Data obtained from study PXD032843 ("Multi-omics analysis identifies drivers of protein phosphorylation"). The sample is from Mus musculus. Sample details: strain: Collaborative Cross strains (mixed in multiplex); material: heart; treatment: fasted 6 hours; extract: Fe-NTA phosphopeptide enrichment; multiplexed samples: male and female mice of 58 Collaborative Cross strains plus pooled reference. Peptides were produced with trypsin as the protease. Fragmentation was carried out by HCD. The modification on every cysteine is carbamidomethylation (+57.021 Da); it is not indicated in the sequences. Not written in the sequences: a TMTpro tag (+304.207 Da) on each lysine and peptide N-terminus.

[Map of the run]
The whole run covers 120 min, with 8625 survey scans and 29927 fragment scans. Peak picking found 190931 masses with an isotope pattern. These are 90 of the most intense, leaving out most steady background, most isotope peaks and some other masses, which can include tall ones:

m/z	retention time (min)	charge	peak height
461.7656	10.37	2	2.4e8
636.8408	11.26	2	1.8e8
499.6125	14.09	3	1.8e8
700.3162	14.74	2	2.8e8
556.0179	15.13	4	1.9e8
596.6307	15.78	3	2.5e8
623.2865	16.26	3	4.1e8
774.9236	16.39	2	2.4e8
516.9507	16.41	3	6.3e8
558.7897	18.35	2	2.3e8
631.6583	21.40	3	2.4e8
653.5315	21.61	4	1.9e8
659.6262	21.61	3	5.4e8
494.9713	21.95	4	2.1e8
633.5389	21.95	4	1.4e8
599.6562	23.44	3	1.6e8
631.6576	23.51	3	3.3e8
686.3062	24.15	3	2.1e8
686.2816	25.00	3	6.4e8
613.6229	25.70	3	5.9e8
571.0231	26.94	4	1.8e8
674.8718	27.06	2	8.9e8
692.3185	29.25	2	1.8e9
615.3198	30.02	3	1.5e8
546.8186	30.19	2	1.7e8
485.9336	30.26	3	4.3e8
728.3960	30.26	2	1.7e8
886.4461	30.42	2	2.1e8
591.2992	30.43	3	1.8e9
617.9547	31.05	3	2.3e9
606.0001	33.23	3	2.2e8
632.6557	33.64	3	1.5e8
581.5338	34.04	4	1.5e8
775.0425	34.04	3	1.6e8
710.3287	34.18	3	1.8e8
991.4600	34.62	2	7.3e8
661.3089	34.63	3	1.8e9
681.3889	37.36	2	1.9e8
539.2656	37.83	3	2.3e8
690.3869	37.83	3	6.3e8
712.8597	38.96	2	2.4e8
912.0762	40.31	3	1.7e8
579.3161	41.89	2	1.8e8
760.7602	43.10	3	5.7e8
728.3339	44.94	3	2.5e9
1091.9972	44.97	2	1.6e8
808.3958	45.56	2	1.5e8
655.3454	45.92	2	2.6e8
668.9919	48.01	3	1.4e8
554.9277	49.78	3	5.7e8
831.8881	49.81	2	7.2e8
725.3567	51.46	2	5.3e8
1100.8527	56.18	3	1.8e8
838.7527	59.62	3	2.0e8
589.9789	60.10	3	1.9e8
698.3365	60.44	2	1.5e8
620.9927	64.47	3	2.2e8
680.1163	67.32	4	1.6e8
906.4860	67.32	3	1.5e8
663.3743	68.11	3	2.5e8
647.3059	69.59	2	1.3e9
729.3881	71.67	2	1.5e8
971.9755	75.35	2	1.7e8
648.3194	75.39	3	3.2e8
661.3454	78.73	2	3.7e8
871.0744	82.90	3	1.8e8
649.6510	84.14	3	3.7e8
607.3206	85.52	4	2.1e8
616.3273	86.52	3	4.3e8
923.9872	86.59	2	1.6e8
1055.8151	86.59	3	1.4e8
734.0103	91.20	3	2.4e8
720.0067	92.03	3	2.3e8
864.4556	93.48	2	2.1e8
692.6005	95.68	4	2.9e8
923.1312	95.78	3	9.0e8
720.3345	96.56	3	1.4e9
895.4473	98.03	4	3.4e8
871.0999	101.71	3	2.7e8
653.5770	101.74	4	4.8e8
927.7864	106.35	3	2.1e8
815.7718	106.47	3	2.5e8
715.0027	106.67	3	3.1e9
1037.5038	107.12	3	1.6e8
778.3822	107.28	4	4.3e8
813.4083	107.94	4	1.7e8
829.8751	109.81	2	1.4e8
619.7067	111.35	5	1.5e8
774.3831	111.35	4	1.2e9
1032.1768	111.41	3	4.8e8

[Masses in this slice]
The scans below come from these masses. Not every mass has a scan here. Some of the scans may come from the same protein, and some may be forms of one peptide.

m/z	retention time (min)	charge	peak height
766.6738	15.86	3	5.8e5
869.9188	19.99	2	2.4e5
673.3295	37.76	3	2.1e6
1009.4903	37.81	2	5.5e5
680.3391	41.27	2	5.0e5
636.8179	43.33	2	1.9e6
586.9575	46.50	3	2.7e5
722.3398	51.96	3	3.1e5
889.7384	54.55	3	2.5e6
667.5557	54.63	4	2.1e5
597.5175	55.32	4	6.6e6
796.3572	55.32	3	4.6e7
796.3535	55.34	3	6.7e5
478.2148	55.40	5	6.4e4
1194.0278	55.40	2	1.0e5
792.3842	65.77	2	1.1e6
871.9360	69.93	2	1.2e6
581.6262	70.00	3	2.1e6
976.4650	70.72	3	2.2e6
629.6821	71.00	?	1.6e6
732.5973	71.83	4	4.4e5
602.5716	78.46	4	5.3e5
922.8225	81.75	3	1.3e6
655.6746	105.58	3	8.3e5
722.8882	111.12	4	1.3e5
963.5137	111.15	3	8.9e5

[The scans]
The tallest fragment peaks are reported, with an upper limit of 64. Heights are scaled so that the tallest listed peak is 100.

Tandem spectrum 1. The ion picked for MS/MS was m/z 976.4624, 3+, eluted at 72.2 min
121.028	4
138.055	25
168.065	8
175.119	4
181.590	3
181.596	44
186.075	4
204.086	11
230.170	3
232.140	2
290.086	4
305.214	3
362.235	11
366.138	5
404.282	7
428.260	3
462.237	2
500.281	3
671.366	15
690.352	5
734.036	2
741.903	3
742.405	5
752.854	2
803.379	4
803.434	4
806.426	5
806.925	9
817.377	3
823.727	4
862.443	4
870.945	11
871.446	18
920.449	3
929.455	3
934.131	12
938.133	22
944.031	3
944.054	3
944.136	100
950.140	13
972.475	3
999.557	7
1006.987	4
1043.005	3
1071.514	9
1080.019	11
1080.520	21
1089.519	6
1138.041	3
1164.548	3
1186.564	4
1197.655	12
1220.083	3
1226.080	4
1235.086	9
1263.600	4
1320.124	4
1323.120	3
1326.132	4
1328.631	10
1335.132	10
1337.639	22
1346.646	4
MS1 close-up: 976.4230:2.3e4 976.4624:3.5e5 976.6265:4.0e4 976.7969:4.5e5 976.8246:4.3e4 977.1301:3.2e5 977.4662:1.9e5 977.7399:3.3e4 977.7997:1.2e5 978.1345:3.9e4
Candidates, best first:
1. GPPDFS[Phospho]SDEEREPTPVLGSGASVGR (50%)
2. GPPDFSS[Phospho]DEEREPTPVLGSGASVGR (40%)
Peak annotations (best match): 175.12 (y1); 232.14 (y2); 690.35 (y8); 803.43 (y9); 999.56 (y11); 500.28 (y11²⁺); 1197.66 (y13); 741.90 (y15²⁺); 806.43 (y16²⁺); 870.95 (y17²⁺); 362.24 (b1); 671.37 (b4); 1080.02 (y21-H3PO4²⁺); 1089.52 (b8-H3PO4); 305.21 (intact tag); 871.45 (y17²⁺ isotope); 1080.52 (y21-H3PO4²⁺ isotope)

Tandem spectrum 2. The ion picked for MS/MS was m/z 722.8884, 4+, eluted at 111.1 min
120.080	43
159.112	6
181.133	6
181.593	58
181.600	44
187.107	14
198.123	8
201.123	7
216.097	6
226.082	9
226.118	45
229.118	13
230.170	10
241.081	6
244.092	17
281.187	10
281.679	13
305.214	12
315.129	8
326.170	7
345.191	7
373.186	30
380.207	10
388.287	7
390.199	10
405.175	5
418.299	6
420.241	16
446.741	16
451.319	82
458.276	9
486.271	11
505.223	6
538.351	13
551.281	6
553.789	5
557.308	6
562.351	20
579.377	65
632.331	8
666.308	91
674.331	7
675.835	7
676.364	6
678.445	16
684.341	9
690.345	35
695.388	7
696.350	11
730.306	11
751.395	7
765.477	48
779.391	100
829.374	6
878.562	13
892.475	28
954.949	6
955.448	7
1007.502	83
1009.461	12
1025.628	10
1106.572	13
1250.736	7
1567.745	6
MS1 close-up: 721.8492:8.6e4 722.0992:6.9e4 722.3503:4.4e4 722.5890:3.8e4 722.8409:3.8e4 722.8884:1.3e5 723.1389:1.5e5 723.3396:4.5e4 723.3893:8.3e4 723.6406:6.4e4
Candidates, best first:
1. DMDLIDVNEAFAPQFLSVQK (99%)
Peak annotations: 451.32 (y1); 579.38 (y2); 678.45 (y3); 765.48 (y4); 878.56 (y5); 1025.63 (y6); 1250.74 (y8); 420.24 (b1); 551.28 (b2); 666.31 (b3); 779.39 (b4); 892.48 (b5); 1007.50 (b6); 1106.57 (b7); 562.35 (y2-NH3); 281.68 (y2-NH3²⁺); 751.40 (a4); 159.11 (internal SV-CO); 187.11 (internal SV); 198.12 (internal PQ-CO); 201.12 (internal LS); 216.10 (internal NE-CO); 226.08 (internal NE-H2O); 226.12 (internal PQ); 229.12 (internal DL); 244.09 (internal NE); 315.13 (internal NEA); 373.19 (internal PQF); 486.27 (internal PQFL); 120.08 (immonium F); 305.21 (intact tag)

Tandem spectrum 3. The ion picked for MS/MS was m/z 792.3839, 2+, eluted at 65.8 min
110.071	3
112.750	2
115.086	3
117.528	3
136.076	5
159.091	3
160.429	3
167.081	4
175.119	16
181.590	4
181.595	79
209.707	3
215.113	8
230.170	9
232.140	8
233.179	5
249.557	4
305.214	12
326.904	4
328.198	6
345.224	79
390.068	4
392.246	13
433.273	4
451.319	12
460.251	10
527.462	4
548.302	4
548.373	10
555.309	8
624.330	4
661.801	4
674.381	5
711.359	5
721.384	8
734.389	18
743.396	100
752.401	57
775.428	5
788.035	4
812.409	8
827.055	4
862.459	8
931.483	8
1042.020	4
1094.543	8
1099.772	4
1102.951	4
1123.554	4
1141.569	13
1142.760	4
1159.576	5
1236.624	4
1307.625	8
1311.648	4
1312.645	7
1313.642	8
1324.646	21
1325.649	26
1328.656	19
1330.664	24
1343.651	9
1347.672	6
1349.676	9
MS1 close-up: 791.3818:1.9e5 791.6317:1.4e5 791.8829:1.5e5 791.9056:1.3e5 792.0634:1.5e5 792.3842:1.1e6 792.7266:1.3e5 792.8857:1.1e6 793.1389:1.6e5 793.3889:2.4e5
Candidates, best first:
1. SYS[Phospho]STLTDLGR (95%)
Peak annotations: 175.12 (y1); 232.14 (y2); 345.22 (y3); 460.25 (y4); 674.38 (y6); 775.43 (y7); 862.46 (y8); 392.25 (b1); 555.31 (b2); 215.11 (y2-NH3); 328.20 (y3-NH3); 931.48 (y9-H3PO4); 1094.54 (y10-H3PO4); 624.33 (b3-H3PO4); 711.36 (b4-H3PO4); 812.41 (b5-H3PO4); 1141.57 (b8-H3PO4); 743.40 (p-H3PO4²⁺); 136.08 (immonium Y); 305.21 (intact tag)

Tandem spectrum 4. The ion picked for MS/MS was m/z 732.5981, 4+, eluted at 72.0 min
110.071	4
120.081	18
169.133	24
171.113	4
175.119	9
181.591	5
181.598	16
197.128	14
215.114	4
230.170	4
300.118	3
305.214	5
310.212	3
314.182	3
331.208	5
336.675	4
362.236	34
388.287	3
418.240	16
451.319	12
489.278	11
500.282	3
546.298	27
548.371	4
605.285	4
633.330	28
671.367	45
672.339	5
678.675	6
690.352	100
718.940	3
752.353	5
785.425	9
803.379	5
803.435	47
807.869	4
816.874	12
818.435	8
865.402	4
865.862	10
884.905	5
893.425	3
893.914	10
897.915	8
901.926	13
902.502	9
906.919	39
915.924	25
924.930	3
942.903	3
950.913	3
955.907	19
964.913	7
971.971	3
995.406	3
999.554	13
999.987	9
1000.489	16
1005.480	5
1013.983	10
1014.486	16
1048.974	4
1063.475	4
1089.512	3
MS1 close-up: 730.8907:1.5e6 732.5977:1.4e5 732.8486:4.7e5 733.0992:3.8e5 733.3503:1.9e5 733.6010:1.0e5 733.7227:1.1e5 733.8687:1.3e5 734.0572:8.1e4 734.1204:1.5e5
Candidates, best first:
1. GPPDFS[Phospho]SDEEREPTPVLGSGASVGR (75%)
2. GPPDFSS[Phospho]DEEREPTPVLGSGASVGR (25%)
Peak annotations (best match): 175.12 (y1); 331.21 (y3); 418.24 (y4); 489.28 (y5); 546.30 (y6); 633.33 (y7); 690.35 (y8); 803.44 (y9); 902.50 (y10); 999.55 (y11); 500.28 (y11²⁺); 971.97 (y19²⁺); 362.24 (b1); 671.37 (b4); 818.44 (b5); 865.86 (b12²⁺); 964.91 (b14²⁺); 215.11 (y2-NH3); 314.18 (y3-NH3); 672.34 (y8-H2O); 336.68 (y8-H2O²⁺); 785.43 (y9-H2O); 1089.51 (b8-H3PO4); 752.35 (b11-H3PO4²⁺); 816.87 (b12-H3PO4²⁺); 865.40 (b13-H3PO4²⁺); 915.92 (b14-H3PO4²⁺); 955.91 (b14-H2O²⁺); 1013.98 (b16-H3PO4²⁺); 169.13 (internal PV-CO); 171.11 (internal LG); 197.13 (internal PV); 310.21 (internal PVL); 120.08 (immonium F); 305.21 (intact tag); 1014.49 (b16-H3PO4²⁺ isotope)

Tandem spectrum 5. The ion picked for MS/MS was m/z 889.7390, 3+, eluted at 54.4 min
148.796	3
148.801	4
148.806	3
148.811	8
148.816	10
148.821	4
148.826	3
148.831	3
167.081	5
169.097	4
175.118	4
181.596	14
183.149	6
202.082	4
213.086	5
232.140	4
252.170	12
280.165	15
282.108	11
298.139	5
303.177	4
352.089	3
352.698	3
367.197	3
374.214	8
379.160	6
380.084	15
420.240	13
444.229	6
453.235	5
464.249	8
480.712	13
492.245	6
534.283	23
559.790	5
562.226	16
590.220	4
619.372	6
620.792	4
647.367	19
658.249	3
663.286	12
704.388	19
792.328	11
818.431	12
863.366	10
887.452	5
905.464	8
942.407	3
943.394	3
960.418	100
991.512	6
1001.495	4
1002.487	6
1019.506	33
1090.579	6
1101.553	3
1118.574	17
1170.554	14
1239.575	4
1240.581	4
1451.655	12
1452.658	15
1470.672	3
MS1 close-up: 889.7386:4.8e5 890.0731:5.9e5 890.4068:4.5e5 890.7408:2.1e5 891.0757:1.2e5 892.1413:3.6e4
Candidates, best first:
1. DNLGNSNVPDS[Phospho]PIPAECEAAGR (99%)
Peak annotations: 175.12 (y1); 232.14 (y2); 303.18 (y3); 374.21 (y4); 663.29 (y6); 792.33 (y7); 863.37 (y8); 960.42 (y9); 480.71 (y9²⁺); 1170.55 (y11); 420.24 (b1); 534.28 (b2); 647.37 (b3); 704.39 (b4); 818.43 (b5); 905.46 (b6); 1019.51 (b7); 1118.57 (b8); 942.41 (y9-H2O); 943.39 (y9-NH3); 1239.58 (y12-H3PO4); 1451.66 (y14-H3PO4); 887.45 (b6-H2O); 1001.50 (b7-H2O); 1002.49 (b7-NH3); 1101.55 (b8-NH3); 619.37 (a3); 991.51 (a7); 1090.58 (a8); 169.10 (internal PA); 202.08 (internal NS); 213.09 (internal PD); 298.14 (internal PAE); 380.08 (internal PDS[Phospho]); 590.22 (internal PDS[Phospho]PI); 658.25 (internal PAECEA); 1240.58 (y12-H3PO4 isotope); 1452.66 (y14-H3PO4 isotope)

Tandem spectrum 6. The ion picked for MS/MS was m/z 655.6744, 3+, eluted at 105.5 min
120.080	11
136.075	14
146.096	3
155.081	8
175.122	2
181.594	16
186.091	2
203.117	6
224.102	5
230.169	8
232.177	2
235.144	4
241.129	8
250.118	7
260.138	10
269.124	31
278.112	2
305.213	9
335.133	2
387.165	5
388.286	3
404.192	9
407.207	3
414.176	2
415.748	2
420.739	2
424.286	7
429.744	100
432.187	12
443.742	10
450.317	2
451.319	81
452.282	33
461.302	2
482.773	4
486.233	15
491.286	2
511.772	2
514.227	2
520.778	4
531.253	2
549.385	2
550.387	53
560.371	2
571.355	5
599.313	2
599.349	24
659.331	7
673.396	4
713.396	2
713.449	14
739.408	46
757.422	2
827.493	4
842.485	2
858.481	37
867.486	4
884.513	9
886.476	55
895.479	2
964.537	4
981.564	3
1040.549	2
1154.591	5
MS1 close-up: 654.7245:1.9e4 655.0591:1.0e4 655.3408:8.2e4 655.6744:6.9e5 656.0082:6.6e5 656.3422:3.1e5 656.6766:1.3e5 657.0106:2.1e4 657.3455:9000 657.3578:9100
Candidates, best first:
1. FFGT[Phospho]FPGNYVK (99%)
Peak annotations: 451.32 (y1); 550.39 (y2); 713.45 (y3); 827.49 (y4); 884.51 (y5); 981.56 (y6); 491.29 (y6²⁺); 452.28 (b1); 599.35 (b2); 867.49 (y5-NH3); 964.54 (y6-NH3); 482.77 (y6-NH3²⁺); 739.41 (b4-H3PO4); 886.48 (b5-H3PO4); 1040.55 (b7-H3PO4); 1154.59 (b8-H3PO4); 424.29 (a1); 571.36 (a2); 155.08 (internal PG); 250.12 (internal NY-CO); 269.12 (internal PGN); 278.11 (internal NY); 335.13 (internal GNY); 432.19 (internal PGNY); 531.25 (internal PGNYV); 120.08 (immonium F); 136.08 (immonium Y); 305.21 (intact tag)

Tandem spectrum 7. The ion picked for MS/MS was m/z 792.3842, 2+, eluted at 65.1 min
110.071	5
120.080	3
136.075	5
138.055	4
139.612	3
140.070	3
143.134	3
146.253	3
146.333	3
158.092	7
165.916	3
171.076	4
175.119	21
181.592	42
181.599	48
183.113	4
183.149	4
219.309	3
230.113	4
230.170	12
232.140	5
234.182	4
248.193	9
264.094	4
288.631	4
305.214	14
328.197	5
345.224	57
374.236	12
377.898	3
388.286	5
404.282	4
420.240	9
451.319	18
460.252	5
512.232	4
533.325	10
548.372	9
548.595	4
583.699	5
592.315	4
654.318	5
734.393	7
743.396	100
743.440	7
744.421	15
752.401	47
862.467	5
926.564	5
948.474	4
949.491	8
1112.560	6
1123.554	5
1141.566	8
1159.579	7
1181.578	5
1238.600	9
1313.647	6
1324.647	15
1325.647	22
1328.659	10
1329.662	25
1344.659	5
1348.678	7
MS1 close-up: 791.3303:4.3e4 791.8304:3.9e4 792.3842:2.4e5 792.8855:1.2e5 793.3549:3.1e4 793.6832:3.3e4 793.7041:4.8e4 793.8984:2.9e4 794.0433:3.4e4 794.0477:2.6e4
Same precursor as scan 3. A modification may sit on another residue here, which would move the fragments between the two sites. The peaks in common include scan 3's y1, y2, y3, y4 and y8.
Candidates, best first:
1. S[Phospho]YSSTLTDLGR (99%)
Peak annotations: 175.12 (y1); 232.14 (y2); 345.22 (y3); 460.25 (y4); 862.47 (y8); 949.49 (y9); 1112.56 (y10); 158.09 (y1-NH3); 328.20 (y3-NH3); 1141.57 (b8-H3PO4); 743.40 (p-H3PO4²⁺); 136.08 (immonium Y); 305.21 (intact tag)

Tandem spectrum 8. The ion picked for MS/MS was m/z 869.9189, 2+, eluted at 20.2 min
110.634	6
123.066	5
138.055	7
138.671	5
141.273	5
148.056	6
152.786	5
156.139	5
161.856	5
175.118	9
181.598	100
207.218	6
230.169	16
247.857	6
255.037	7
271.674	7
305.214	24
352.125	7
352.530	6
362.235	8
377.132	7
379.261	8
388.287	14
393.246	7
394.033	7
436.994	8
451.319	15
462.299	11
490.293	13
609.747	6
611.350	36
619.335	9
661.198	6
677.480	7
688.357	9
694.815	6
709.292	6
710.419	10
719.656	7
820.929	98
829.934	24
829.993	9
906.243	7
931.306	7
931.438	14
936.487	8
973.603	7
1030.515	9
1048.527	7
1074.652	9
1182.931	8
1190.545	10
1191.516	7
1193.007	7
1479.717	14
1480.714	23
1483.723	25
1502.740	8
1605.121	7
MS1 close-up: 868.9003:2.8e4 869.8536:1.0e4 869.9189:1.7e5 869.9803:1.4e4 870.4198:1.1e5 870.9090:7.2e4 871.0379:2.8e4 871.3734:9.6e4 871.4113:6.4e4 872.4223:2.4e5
Candidates, best first:
1. GQES[Phospho]NEVCK (99%)
Peak annotations: 451.32 (y1); 611.35 (y2); 710.42 (y3); 362.24 (b1); 490.29 (b2); 619.34 (b3); 688.36 (b4-H3PO4); 931.44 (b6-H3PO4); 1030.52 (b7-H3PO4); 1190.55 (b8-H3PO4); 462.30 (a2); 820.93 (p-H3PO4²⁺); 305.21 (intact tag)

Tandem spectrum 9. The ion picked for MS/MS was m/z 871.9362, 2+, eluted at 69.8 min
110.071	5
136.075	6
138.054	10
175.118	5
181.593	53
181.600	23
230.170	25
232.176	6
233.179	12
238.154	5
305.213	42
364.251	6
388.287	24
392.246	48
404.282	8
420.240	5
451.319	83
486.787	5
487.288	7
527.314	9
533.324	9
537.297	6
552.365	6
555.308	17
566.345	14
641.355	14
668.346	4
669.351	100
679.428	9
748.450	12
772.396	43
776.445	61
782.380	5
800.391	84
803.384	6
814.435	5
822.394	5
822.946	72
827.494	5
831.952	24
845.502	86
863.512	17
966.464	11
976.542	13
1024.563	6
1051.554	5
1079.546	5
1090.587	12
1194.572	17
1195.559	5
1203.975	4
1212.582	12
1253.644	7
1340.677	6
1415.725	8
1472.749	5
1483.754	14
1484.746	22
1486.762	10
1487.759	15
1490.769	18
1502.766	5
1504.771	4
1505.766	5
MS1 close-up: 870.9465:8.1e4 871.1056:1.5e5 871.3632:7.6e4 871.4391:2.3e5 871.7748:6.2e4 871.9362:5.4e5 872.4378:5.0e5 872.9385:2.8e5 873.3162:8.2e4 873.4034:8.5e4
Candidates, best first:
1. SYNMPS[Phospho]LDK (99%)
Peak annotations: 451.32 (y1); 566.35 (y2); 679.43 (y3); 392.25 (b1); 555.31 (b2); 669.35 (b3); 800.39 (b4); 748.45 (y4-H3PO4); 845.50 (y5-H3PO4); 976.54 (y6-H3PO4); 1090.59 (y7-H3PO4); 1253.64 (y8-H3PO4); 537.30 (b2-H2O); 782.38 (b4-H2O); 966.46 (b6-H3PO4); 1079.55 (b7-H3PO4); 1194.57 (b8-H3PO4); 364.25 (a1); 527.31 (a2); 641.36 (a3); 772.40 (a4); 822.95 (p-H3PO4²⁺); 136.08 (immonium Y); 305.21 (intact tag)

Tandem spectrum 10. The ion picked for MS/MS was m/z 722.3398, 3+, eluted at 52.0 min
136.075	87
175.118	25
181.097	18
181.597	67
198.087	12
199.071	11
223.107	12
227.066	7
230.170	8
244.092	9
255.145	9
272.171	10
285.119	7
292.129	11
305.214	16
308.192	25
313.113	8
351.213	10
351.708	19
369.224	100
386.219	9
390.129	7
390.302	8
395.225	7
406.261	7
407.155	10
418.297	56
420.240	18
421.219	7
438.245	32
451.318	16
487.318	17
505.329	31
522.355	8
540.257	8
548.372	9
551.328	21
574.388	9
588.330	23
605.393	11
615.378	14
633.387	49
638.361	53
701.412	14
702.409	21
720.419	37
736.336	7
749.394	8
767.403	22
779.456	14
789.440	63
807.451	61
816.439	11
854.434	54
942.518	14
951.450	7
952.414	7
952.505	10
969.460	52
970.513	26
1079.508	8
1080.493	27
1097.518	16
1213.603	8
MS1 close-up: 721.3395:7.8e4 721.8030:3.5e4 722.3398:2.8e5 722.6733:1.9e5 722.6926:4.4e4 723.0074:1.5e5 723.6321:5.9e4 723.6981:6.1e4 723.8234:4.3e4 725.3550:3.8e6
Candidates, best first:
1. LSQSSYQDSESLS[Phospho]PPR (99%)
Peak annotations: 175.12 (y1); 272.17 (y2); 369.22 (y3); 736.34 (y6); 952.41 (y8); 418.30 (b1); 505.33 (b2); 633.39 (b3); 720.42 (b4); 807.45 (b5); 970.51 (b6); 1213.60 (b8); 255.15 (y2-NH3); 351.21 (y3-H2O); 438.25 (y4-H3PO4); 551.33 (y5-H3PO4); 638.36 (y6-H3PO4); 767.40 (y7-H3PO4); 854.43 (y8-H3PO4); 969.46 (y9-H3PO4); 1097.52 (y10-H3PO4); 487.32 (b2-H2O); 615.38 (b3-H2O); 702.41 (b4-H2O); 789.44 (b5-H2O); 952.51 (b6-H2O); 390.30 (a1); 605.39 (a3); 779.46 (a5); 942.52 (a6); 244.09 (internal QD); 292.13 (internal YQ); 407.16 (internal YQD); 136.08 (immonium Y); 305.21 (intact tag)

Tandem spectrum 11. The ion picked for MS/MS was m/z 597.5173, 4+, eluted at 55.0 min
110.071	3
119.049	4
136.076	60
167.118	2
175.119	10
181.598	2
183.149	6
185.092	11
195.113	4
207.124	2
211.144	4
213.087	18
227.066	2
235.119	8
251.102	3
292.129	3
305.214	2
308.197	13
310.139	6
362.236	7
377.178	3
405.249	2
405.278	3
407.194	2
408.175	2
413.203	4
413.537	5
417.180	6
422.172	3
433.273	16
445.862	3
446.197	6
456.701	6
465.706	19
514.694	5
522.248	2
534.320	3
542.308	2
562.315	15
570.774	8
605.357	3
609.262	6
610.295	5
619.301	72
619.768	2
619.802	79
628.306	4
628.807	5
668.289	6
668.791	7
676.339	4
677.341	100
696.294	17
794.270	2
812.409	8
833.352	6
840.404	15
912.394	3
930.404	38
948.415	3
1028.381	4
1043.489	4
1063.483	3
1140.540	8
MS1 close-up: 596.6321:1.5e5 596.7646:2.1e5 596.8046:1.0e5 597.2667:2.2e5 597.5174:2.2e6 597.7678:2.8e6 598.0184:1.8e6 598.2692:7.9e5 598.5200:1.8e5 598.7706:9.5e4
Candidates, best first:
1. GAEDYPDPPLPHSYS[Phospho]SDR (85%)
2. GAEDYPDPPLPHSYSS[Phospho]DR (10%)
Peak annotations (best match): 175.12 (y1); 377.18 (y3); 794.27 (y6); 1028.38 (y8); 514.69 (y8²⁺); 619.77 (y10²⁺); 668.29 (y11²⁺); 445.86 (y11³⁺); 362.24 (b1); 433.27 (b2); 562.32 (b3); 677.34 (b4); 840.40 (b5); 446.20 (y4-H3PO4); 696.29 (y6-H3PO4); 833.35 (y7-H3PO4); 417.18 (y7-H3PO4²⁺); 930.40 (y8-H3PO4); 465.71 (y8-H3PO4²⁺); 1043.49 (y9-H3PO4); 522.25 (y9-H3PO4²⁺); 1140.54 (y10-H3PO4); 570.77 (y10-H3PO4²⁺); 619.30 (y11-H3PO4²⁺); 405.28 (a2); 534.32 (a3); 812.41 (a5); 167.12 (internal PP-CO); 183.15 (internal PL-CO); 185.09 (internal PD-CO); 195.11 (internal PP); 207.12 (internal PH-CO); 211.14 (internal PL); 213.09 (internal PD); 235.12 (internal PH); 251.10 (internal SY); 308.20 (internal PPL); 310.14 (internal PDP); 405.25 (internal PPLP); 407.19 (internal PDPP); 542.31 (internal PPLPH); 110.07 (immonium H); 136.08 (immonium Y); 305.21 (intact tag); 619.80 (y11-H3PO4²⁺ isotope); 668.79 (y11²⁺ isotope)

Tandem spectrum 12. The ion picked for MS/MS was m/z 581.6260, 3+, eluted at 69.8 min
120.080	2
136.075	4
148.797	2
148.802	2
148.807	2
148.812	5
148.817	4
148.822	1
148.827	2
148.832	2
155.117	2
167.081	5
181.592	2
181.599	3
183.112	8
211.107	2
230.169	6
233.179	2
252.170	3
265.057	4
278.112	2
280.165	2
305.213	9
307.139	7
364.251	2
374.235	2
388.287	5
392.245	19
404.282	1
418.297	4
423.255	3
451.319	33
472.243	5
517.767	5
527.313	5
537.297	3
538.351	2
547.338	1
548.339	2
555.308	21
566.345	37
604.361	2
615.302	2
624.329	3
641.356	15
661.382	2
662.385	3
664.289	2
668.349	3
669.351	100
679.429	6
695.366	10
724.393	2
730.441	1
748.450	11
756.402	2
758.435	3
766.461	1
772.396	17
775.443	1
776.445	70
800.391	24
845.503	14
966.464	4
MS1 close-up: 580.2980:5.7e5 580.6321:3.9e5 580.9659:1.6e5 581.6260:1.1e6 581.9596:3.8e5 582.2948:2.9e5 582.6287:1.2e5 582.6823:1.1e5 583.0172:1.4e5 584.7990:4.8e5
The same neutral mass as scan 9, in a different charge state and at about the same time. Shared peaks include that scan's b1, b2, b3, b4, y1, y2 and y3.
Candidates, best first:
1. SYNMPS[Phospho]LDK (99%)
Peak annotations: 451.32 (y1); 566.35 (y2); 679.43 (y3); 472.24 (y5²⁺); 392.25 (b1); 555.31 (b2); 669.35 (b3); 800.39 (b4); 548.34 (y2-H2O); 748.45 (y4-H3PO4); 845.50 (y5-H3PO4); 423.26 (y5-H3PO4²⁺); 537.30 (b2-H2O); 966.46 (b6-H3PO4); 364.25 (a1); 527.31 (a2); 641.36 (a3); 772.40 (a4); 265.06 (internal PS[Phospho]); 278.11 (internal YN); 136.08 (immonium Y); 305.21 (intact tag)

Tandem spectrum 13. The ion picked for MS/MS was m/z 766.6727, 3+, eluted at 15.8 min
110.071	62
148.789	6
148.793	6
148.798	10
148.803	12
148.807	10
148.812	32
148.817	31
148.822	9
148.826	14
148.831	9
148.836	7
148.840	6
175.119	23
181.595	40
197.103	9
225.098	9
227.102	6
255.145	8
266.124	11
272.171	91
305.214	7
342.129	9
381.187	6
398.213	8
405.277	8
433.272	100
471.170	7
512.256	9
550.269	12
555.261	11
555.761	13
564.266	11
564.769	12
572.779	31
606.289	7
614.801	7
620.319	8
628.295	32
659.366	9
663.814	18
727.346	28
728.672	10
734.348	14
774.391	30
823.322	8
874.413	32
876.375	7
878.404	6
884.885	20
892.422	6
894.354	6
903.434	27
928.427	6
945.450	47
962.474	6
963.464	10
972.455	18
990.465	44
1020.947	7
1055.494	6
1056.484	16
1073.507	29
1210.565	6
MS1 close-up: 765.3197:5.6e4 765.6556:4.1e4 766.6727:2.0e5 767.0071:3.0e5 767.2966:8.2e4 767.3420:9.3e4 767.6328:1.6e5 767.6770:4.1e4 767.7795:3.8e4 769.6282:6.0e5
Candidates, best first:
1. QPEDESHQAFSQNGS[Phospho]PR (99%)
Peak annotations: 175.12 (y1); 272.17 (y2); 433.27 (b1); 659.37 (b3); 774.39 (b4); 903.43 (b5); 990.47 (b6); 564.27 (b7²⁺); 628.30 (b8²⁺); 663.81 (b9²⁺); 255.15 (y2-NH3); 398.21 (y4-H3PO4); 512.26 (y5-H3PO4); 727.35 (y7-H3PO4); 874.41 (y8-H3PO4); 945.45 (y9-H3PO4); 1073.51 (y10-H3PO4); 1210.57 (y11-H3PO4); 972.46 (b6-H2O); 555.26 (b7-H2O²⁺); 405.28 (a1); 962.47 (a6); 197.10 (internal SH-CO); 225.10 (internal SH); 227.10 (internal PE); 266.12 (internal HQ); 342.13 (internal PED); 471.17 (internal PEDE); 110.07 (immonium H); 305.21 (intact tag); 555.76 (b7-H2O²⁺ isotope); 564.77 (b7²⁺ isotope)

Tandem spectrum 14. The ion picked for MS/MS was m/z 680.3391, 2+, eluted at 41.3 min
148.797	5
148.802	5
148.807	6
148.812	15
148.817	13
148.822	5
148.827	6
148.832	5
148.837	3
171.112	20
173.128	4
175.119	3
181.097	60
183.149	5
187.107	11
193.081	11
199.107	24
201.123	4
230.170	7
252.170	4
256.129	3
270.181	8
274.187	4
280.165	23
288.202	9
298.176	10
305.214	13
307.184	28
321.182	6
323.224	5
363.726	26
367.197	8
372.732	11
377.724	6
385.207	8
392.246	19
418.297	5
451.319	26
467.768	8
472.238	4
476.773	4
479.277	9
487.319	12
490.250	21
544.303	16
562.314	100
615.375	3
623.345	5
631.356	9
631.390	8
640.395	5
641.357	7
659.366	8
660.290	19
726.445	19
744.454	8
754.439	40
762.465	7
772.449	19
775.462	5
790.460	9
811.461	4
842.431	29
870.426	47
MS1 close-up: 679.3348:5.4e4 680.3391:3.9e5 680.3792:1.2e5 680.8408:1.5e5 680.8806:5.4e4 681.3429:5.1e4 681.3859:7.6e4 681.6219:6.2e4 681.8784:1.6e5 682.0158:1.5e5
Candidates, best first:
1. SST[Phospho]PLPTVSS (98%)
Peak annotations: 193.08 (y2); 490.25 (y5); 392.25 (b1); 479.28 (b2); 660.29 (b3); 870.43 (b5); 472.24 (y5-H2O); 562.31 (b3-H3PO4); 659.37 (b4-H3PO4); 772.45 (b5-H3PO4); 842.43 (a5); 631.36 (p-H3PO4²⁺); 280.17 (internal PTV-H2O); 298.18 (internal PTV); 385.21 (internal PTVS); 305.21 (intact tag)

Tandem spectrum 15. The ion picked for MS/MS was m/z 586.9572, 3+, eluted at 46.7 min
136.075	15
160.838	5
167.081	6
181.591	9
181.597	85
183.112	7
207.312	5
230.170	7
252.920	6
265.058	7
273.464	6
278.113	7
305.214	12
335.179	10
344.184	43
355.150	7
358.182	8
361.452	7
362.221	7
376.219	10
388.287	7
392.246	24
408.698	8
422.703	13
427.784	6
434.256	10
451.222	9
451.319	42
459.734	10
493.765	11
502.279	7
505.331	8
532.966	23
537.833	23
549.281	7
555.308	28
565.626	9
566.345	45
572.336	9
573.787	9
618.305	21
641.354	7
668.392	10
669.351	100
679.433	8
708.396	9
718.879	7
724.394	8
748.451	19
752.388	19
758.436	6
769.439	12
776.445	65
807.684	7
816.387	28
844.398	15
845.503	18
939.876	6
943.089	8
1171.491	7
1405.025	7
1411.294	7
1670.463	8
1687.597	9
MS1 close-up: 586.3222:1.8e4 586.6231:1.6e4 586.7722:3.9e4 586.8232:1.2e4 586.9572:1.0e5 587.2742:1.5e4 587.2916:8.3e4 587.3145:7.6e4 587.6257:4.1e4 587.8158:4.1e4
Against scan 9, this peptide measures about 15.99 Da heavier. The peaks in common include scan 9's b1, b2, b3, y1, y2 and y3. Moved by the same mass: that scan's b4 to 816.39.
Candidates, best first:
1. SYNM[Oxidation]PS[Phospho]LDK (99%)
Peak annotations: 451.32 (y1); 566.35 (y2); 679.43 (y3); 392.25 (b1); 555.31 (b2); 669.35 (b3); 816.39 (b4); 748.45 (y4-H3PO4); 845.50 (y5-H3PO4); 752.39 (b4-CH4SO); 641.35 (a3); 565.63 (p-CH4SO³⁺); 136.08 (immonium Y); 305.21 (intact tag)

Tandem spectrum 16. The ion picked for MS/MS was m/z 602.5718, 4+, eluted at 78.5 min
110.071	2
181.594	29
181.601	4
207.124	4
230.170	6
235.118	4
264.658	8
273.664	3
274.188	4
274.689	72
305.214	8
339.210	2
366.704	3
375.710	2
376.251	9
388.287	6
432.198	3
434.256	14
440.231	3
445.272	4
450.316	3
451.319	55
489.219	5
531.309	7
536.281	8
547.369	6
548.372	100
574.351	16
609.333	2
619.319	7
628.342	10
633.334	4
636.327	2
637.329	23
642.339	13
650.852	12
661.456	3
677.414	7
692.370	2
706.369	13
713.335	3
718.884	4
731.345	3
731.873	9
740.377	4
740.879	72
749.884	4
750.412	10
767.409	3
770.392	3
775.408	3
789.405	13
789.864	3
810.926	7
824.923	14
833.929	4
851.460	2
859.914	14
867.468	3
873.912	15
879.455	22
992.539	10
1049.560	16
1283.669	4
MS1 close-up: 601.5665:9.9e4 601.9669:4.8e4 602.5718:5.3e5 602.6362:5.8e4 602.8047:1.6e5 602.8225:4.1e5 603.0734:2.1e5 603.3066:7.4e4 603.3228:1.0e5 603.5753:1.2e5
Candidates, best first:
1. ACTLELGPHQS[Phospho]PALPK (99%)
Peak annotations: 451.32 (y1); 548.37 (y2); 274.69 (y2²⁺); 661.46 (y3); 376.25 (b1); 536.28 (b2); 637.33 (b3); 750.41 (b4); 879.46 (b5); 992.54 (b6); 1049.56 (b7); 1283.67 (b9); 642.34 (b9²⁺); 706.37 (b10²⁺); 789.86 (b11²⁺); 873.91 (b13²⁺); 619.32 (b3-H2O); 633.33 (b9-H2O²⁺); 740.88 (b11-H3PO4²⁺); 789.41 (b12-H3PO4²⁺); 824.92 (b13-H3PO4²⁺); 609.33 (a3); 851.46 (a5); 207.12 (internal PH-CO); 235.12 (internal PH); 110.07 (immonium H); 305.21 (intact tag)

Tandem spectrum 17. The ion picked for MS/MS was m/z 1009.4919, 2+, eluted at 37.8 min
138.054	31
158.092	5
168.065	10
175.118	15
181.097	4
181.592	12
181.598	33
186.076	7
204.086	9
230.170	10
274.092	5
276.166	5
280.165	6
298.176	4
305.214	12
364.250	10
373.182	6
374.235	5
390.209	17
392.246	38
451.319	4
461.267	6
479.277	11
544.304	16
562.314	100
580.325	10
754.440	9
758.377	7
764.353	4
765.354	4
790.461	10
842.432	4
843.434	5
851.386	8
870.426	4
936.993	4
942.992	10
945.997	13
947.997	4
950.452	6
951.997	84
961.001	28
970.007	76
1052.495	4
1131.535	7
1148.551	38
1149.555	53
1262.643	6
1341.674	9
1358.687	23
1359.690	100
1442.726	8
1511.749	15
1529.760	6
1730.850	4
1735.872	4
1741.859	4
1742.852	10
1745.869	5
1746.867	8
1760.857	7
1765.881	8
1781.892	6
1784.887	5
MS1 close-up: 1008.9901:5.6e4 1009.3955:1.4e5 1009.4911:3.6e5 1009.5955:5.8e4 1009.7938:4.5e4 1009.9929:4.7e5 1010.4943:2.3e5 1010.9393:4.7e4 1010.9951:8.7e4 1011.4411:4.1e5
Compared with scan 14, the neutral mass is about 658.31 Da heavier. Recurring here: that scan's b1, b2 and b5. Shifted by that mass: that scan's y2 to 851.39 (y8 here), y5 to 1148.55 (y11 here).
Candidates, best first:
1. SST[Phospho]PLPTVSSSAENTR (98%)
Peak annotations: 175.12 (y1); 276.17 (y2); 390.21 (y3); 764.35 (y7); 851.39 (y8); 950.45 (y9); 1148.55 (y11); 1358.69 (y13); 392.25 (b1); 479.28 (b2); 870.43 (b5); 158.09 (y1-NH3); 373.18 (y3-NH3); 1131.54 (y11-NH3); 461.27 (b2-H2O); 562.31 (b3-H3PO4); 1745.87 (b15-H3PO4); 364.25 (a1); 842.43 (a5); 280.17 (internal PTV-H2O); 298.18 (internal PTV); 305.21 (intact tag); 1149.56 (y11 isotope); 1746.87 (b15-H3PO4 isotope)

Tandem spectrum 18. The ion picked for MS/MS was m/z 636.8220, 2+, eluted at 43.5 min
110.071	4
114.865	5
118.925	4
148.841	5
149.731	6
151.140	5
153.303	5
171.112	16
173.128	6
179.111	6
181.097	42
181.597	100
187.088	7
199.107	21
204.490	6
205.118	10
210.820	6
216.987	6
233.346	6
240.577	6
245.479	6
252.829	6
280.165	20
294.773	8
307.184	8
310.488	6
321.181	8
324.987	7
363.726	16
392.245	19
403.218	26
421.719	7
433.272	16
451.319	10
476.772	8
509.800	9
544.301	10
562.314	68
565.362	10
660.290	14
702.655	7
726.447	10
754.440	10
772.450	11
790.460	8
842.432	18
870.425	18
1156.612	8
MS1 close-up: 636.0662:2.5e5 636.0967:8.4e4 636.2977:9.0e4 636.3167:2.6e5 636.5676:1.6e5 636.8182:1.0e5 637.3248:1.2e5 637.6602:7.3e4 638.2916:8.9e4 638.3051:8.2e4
Compared with scan 14, the neutral mass is about 87.03 Da lighter. The peaks in common include that scan's b1, b3 and b5. Moved by the same mass: that scan's y5 to 403.22 (y4 here).
Candidates, best first:
1. SST[Phospho]PLPTVS (65%)
2. SS[Phospho]TPLPTVS (35%)
Peak annotations (best match): 205.12 (y2); 403.22 (y4); 392.25 (b1); 660.29 (b3); 870.43 (b5); 562.31 (b3-H3PO4); 772.45 (b5-H3PO4); 842.43 (a5)

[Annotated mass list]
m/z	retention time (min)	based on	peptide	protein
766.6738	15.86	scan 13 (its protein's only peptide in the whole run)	QPEDESHQAFSQNGS[Phospho]PR	Magi3 (rests on one peptide)
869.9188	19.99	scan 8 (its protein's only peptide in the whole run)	GQES[Phospho]NEVCK	Adamtsl2 (rests on one peptide)
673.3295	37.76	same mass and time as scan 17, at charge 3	SST[Phospho]PLPTVSSSAENTR	Tmpo
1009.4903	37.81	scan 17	SST[Phospho]PLPTVSSSAENTR	Tmpo
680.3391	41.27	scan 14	SST[Phospho]PLPTVSS	Tmpo
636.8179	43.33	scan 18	SST[Phospho]PLPTVS (site uncertain)	Tmpo
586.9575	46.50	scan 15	SYNM[Oxidation]PS[Phospho]LDK	Mia2
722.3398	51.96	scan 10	LSQSSYQDSESLS[Phospho]PPR	Tmpo
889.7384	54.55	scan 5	DNLGNSNVPDS[Phospho]PIPAECEAAGR	Mia2
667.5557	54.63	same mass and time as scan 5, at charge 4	DNLGNSNVPDS[Phospho]PIPAECEAAGR	Mia2
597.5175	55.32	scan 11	GAEDYPDPPLPHSYS[Phospho]SDR (site uncertain)	Sorbs2 (or a close relative)
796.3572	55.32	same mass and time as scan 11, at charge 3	GAEDYPDPPLPHSYS[Phospho]SDR (site uncertain)	Sorbs2 (or a close relative)
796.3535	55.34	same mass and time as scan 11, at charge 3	GAEDYPDPPLPHSYS[Phospho]SDR (site uncertain)	Sorbs2 (or a close relative)
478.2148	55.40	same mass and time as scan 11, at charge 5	GAEDYPDPPLPHSYS[Phospho]SDR (site uncertain)	Sorbs2 (or a close relative)
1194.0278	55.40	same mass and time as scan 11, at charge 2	GAEDYPDPPLPHSYS[Phospho]SDR (site uncertain)	Sorbs2 (or a close relative)
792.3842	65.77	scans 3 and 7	S[Phospho]YSSTLTDLGR	Sorbs2 (or a close relative)
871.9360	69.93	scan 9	SYNMPS[Phospho]LDK	Mia2
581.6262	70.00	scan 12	SYNMPS[Phospho]LDK	Mia2
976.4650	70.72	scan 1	GPPDFS[Phospho]SDEEREPTPVLGSGASVGR (site uncertain)	Tmpo
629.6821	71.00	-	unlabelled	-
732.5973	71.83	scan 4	GPPDFS[Phospho]SDEEREPTPVLGSGASVGR (site uncertain)	Tmpo
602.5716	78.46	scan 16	ACTLELGPHQS[Phospho]PALPK	Farp1
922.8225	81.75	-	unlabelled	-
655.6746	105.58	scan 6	FFGT[Phospho]FPGNYVK	Sorbs2 (or a close relative)
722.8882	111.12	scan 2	DMDLIDVNEAFAPQFLSVQK	Acaa2
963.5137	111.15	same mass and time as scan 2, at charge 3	DMDLIDVNEAFAPQFLSVQK	Acaa2

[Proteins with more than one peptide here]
- Scans 1, 4, 10, 14, 17 and 18: 5 peptides of Lamina-associated polypeptide 2, isoforms alpha/zeta (Tmpo, Q61033). These scans cover residues 61-85, 157-172 and 410-425 of its 693 residues.
- Scans 3, 6, 7 and 11: 3 peptides of Isoform 5 of Sorbin and SH3 domain-containing protein 2 (Sorbs2, Q3UTJ2-5). These scans cover residues 458-468, 620-637 and 695-705 of its 707 residues. Each could also come from a close relative.
- Scans 5, 9, 12 and 15: 2 peptides of Melanoma inhibitory activity protein 2 (Mia2, Q91ZV0). These scans cover residues 1235-1243 and 1261-1282 of its 1396 residues.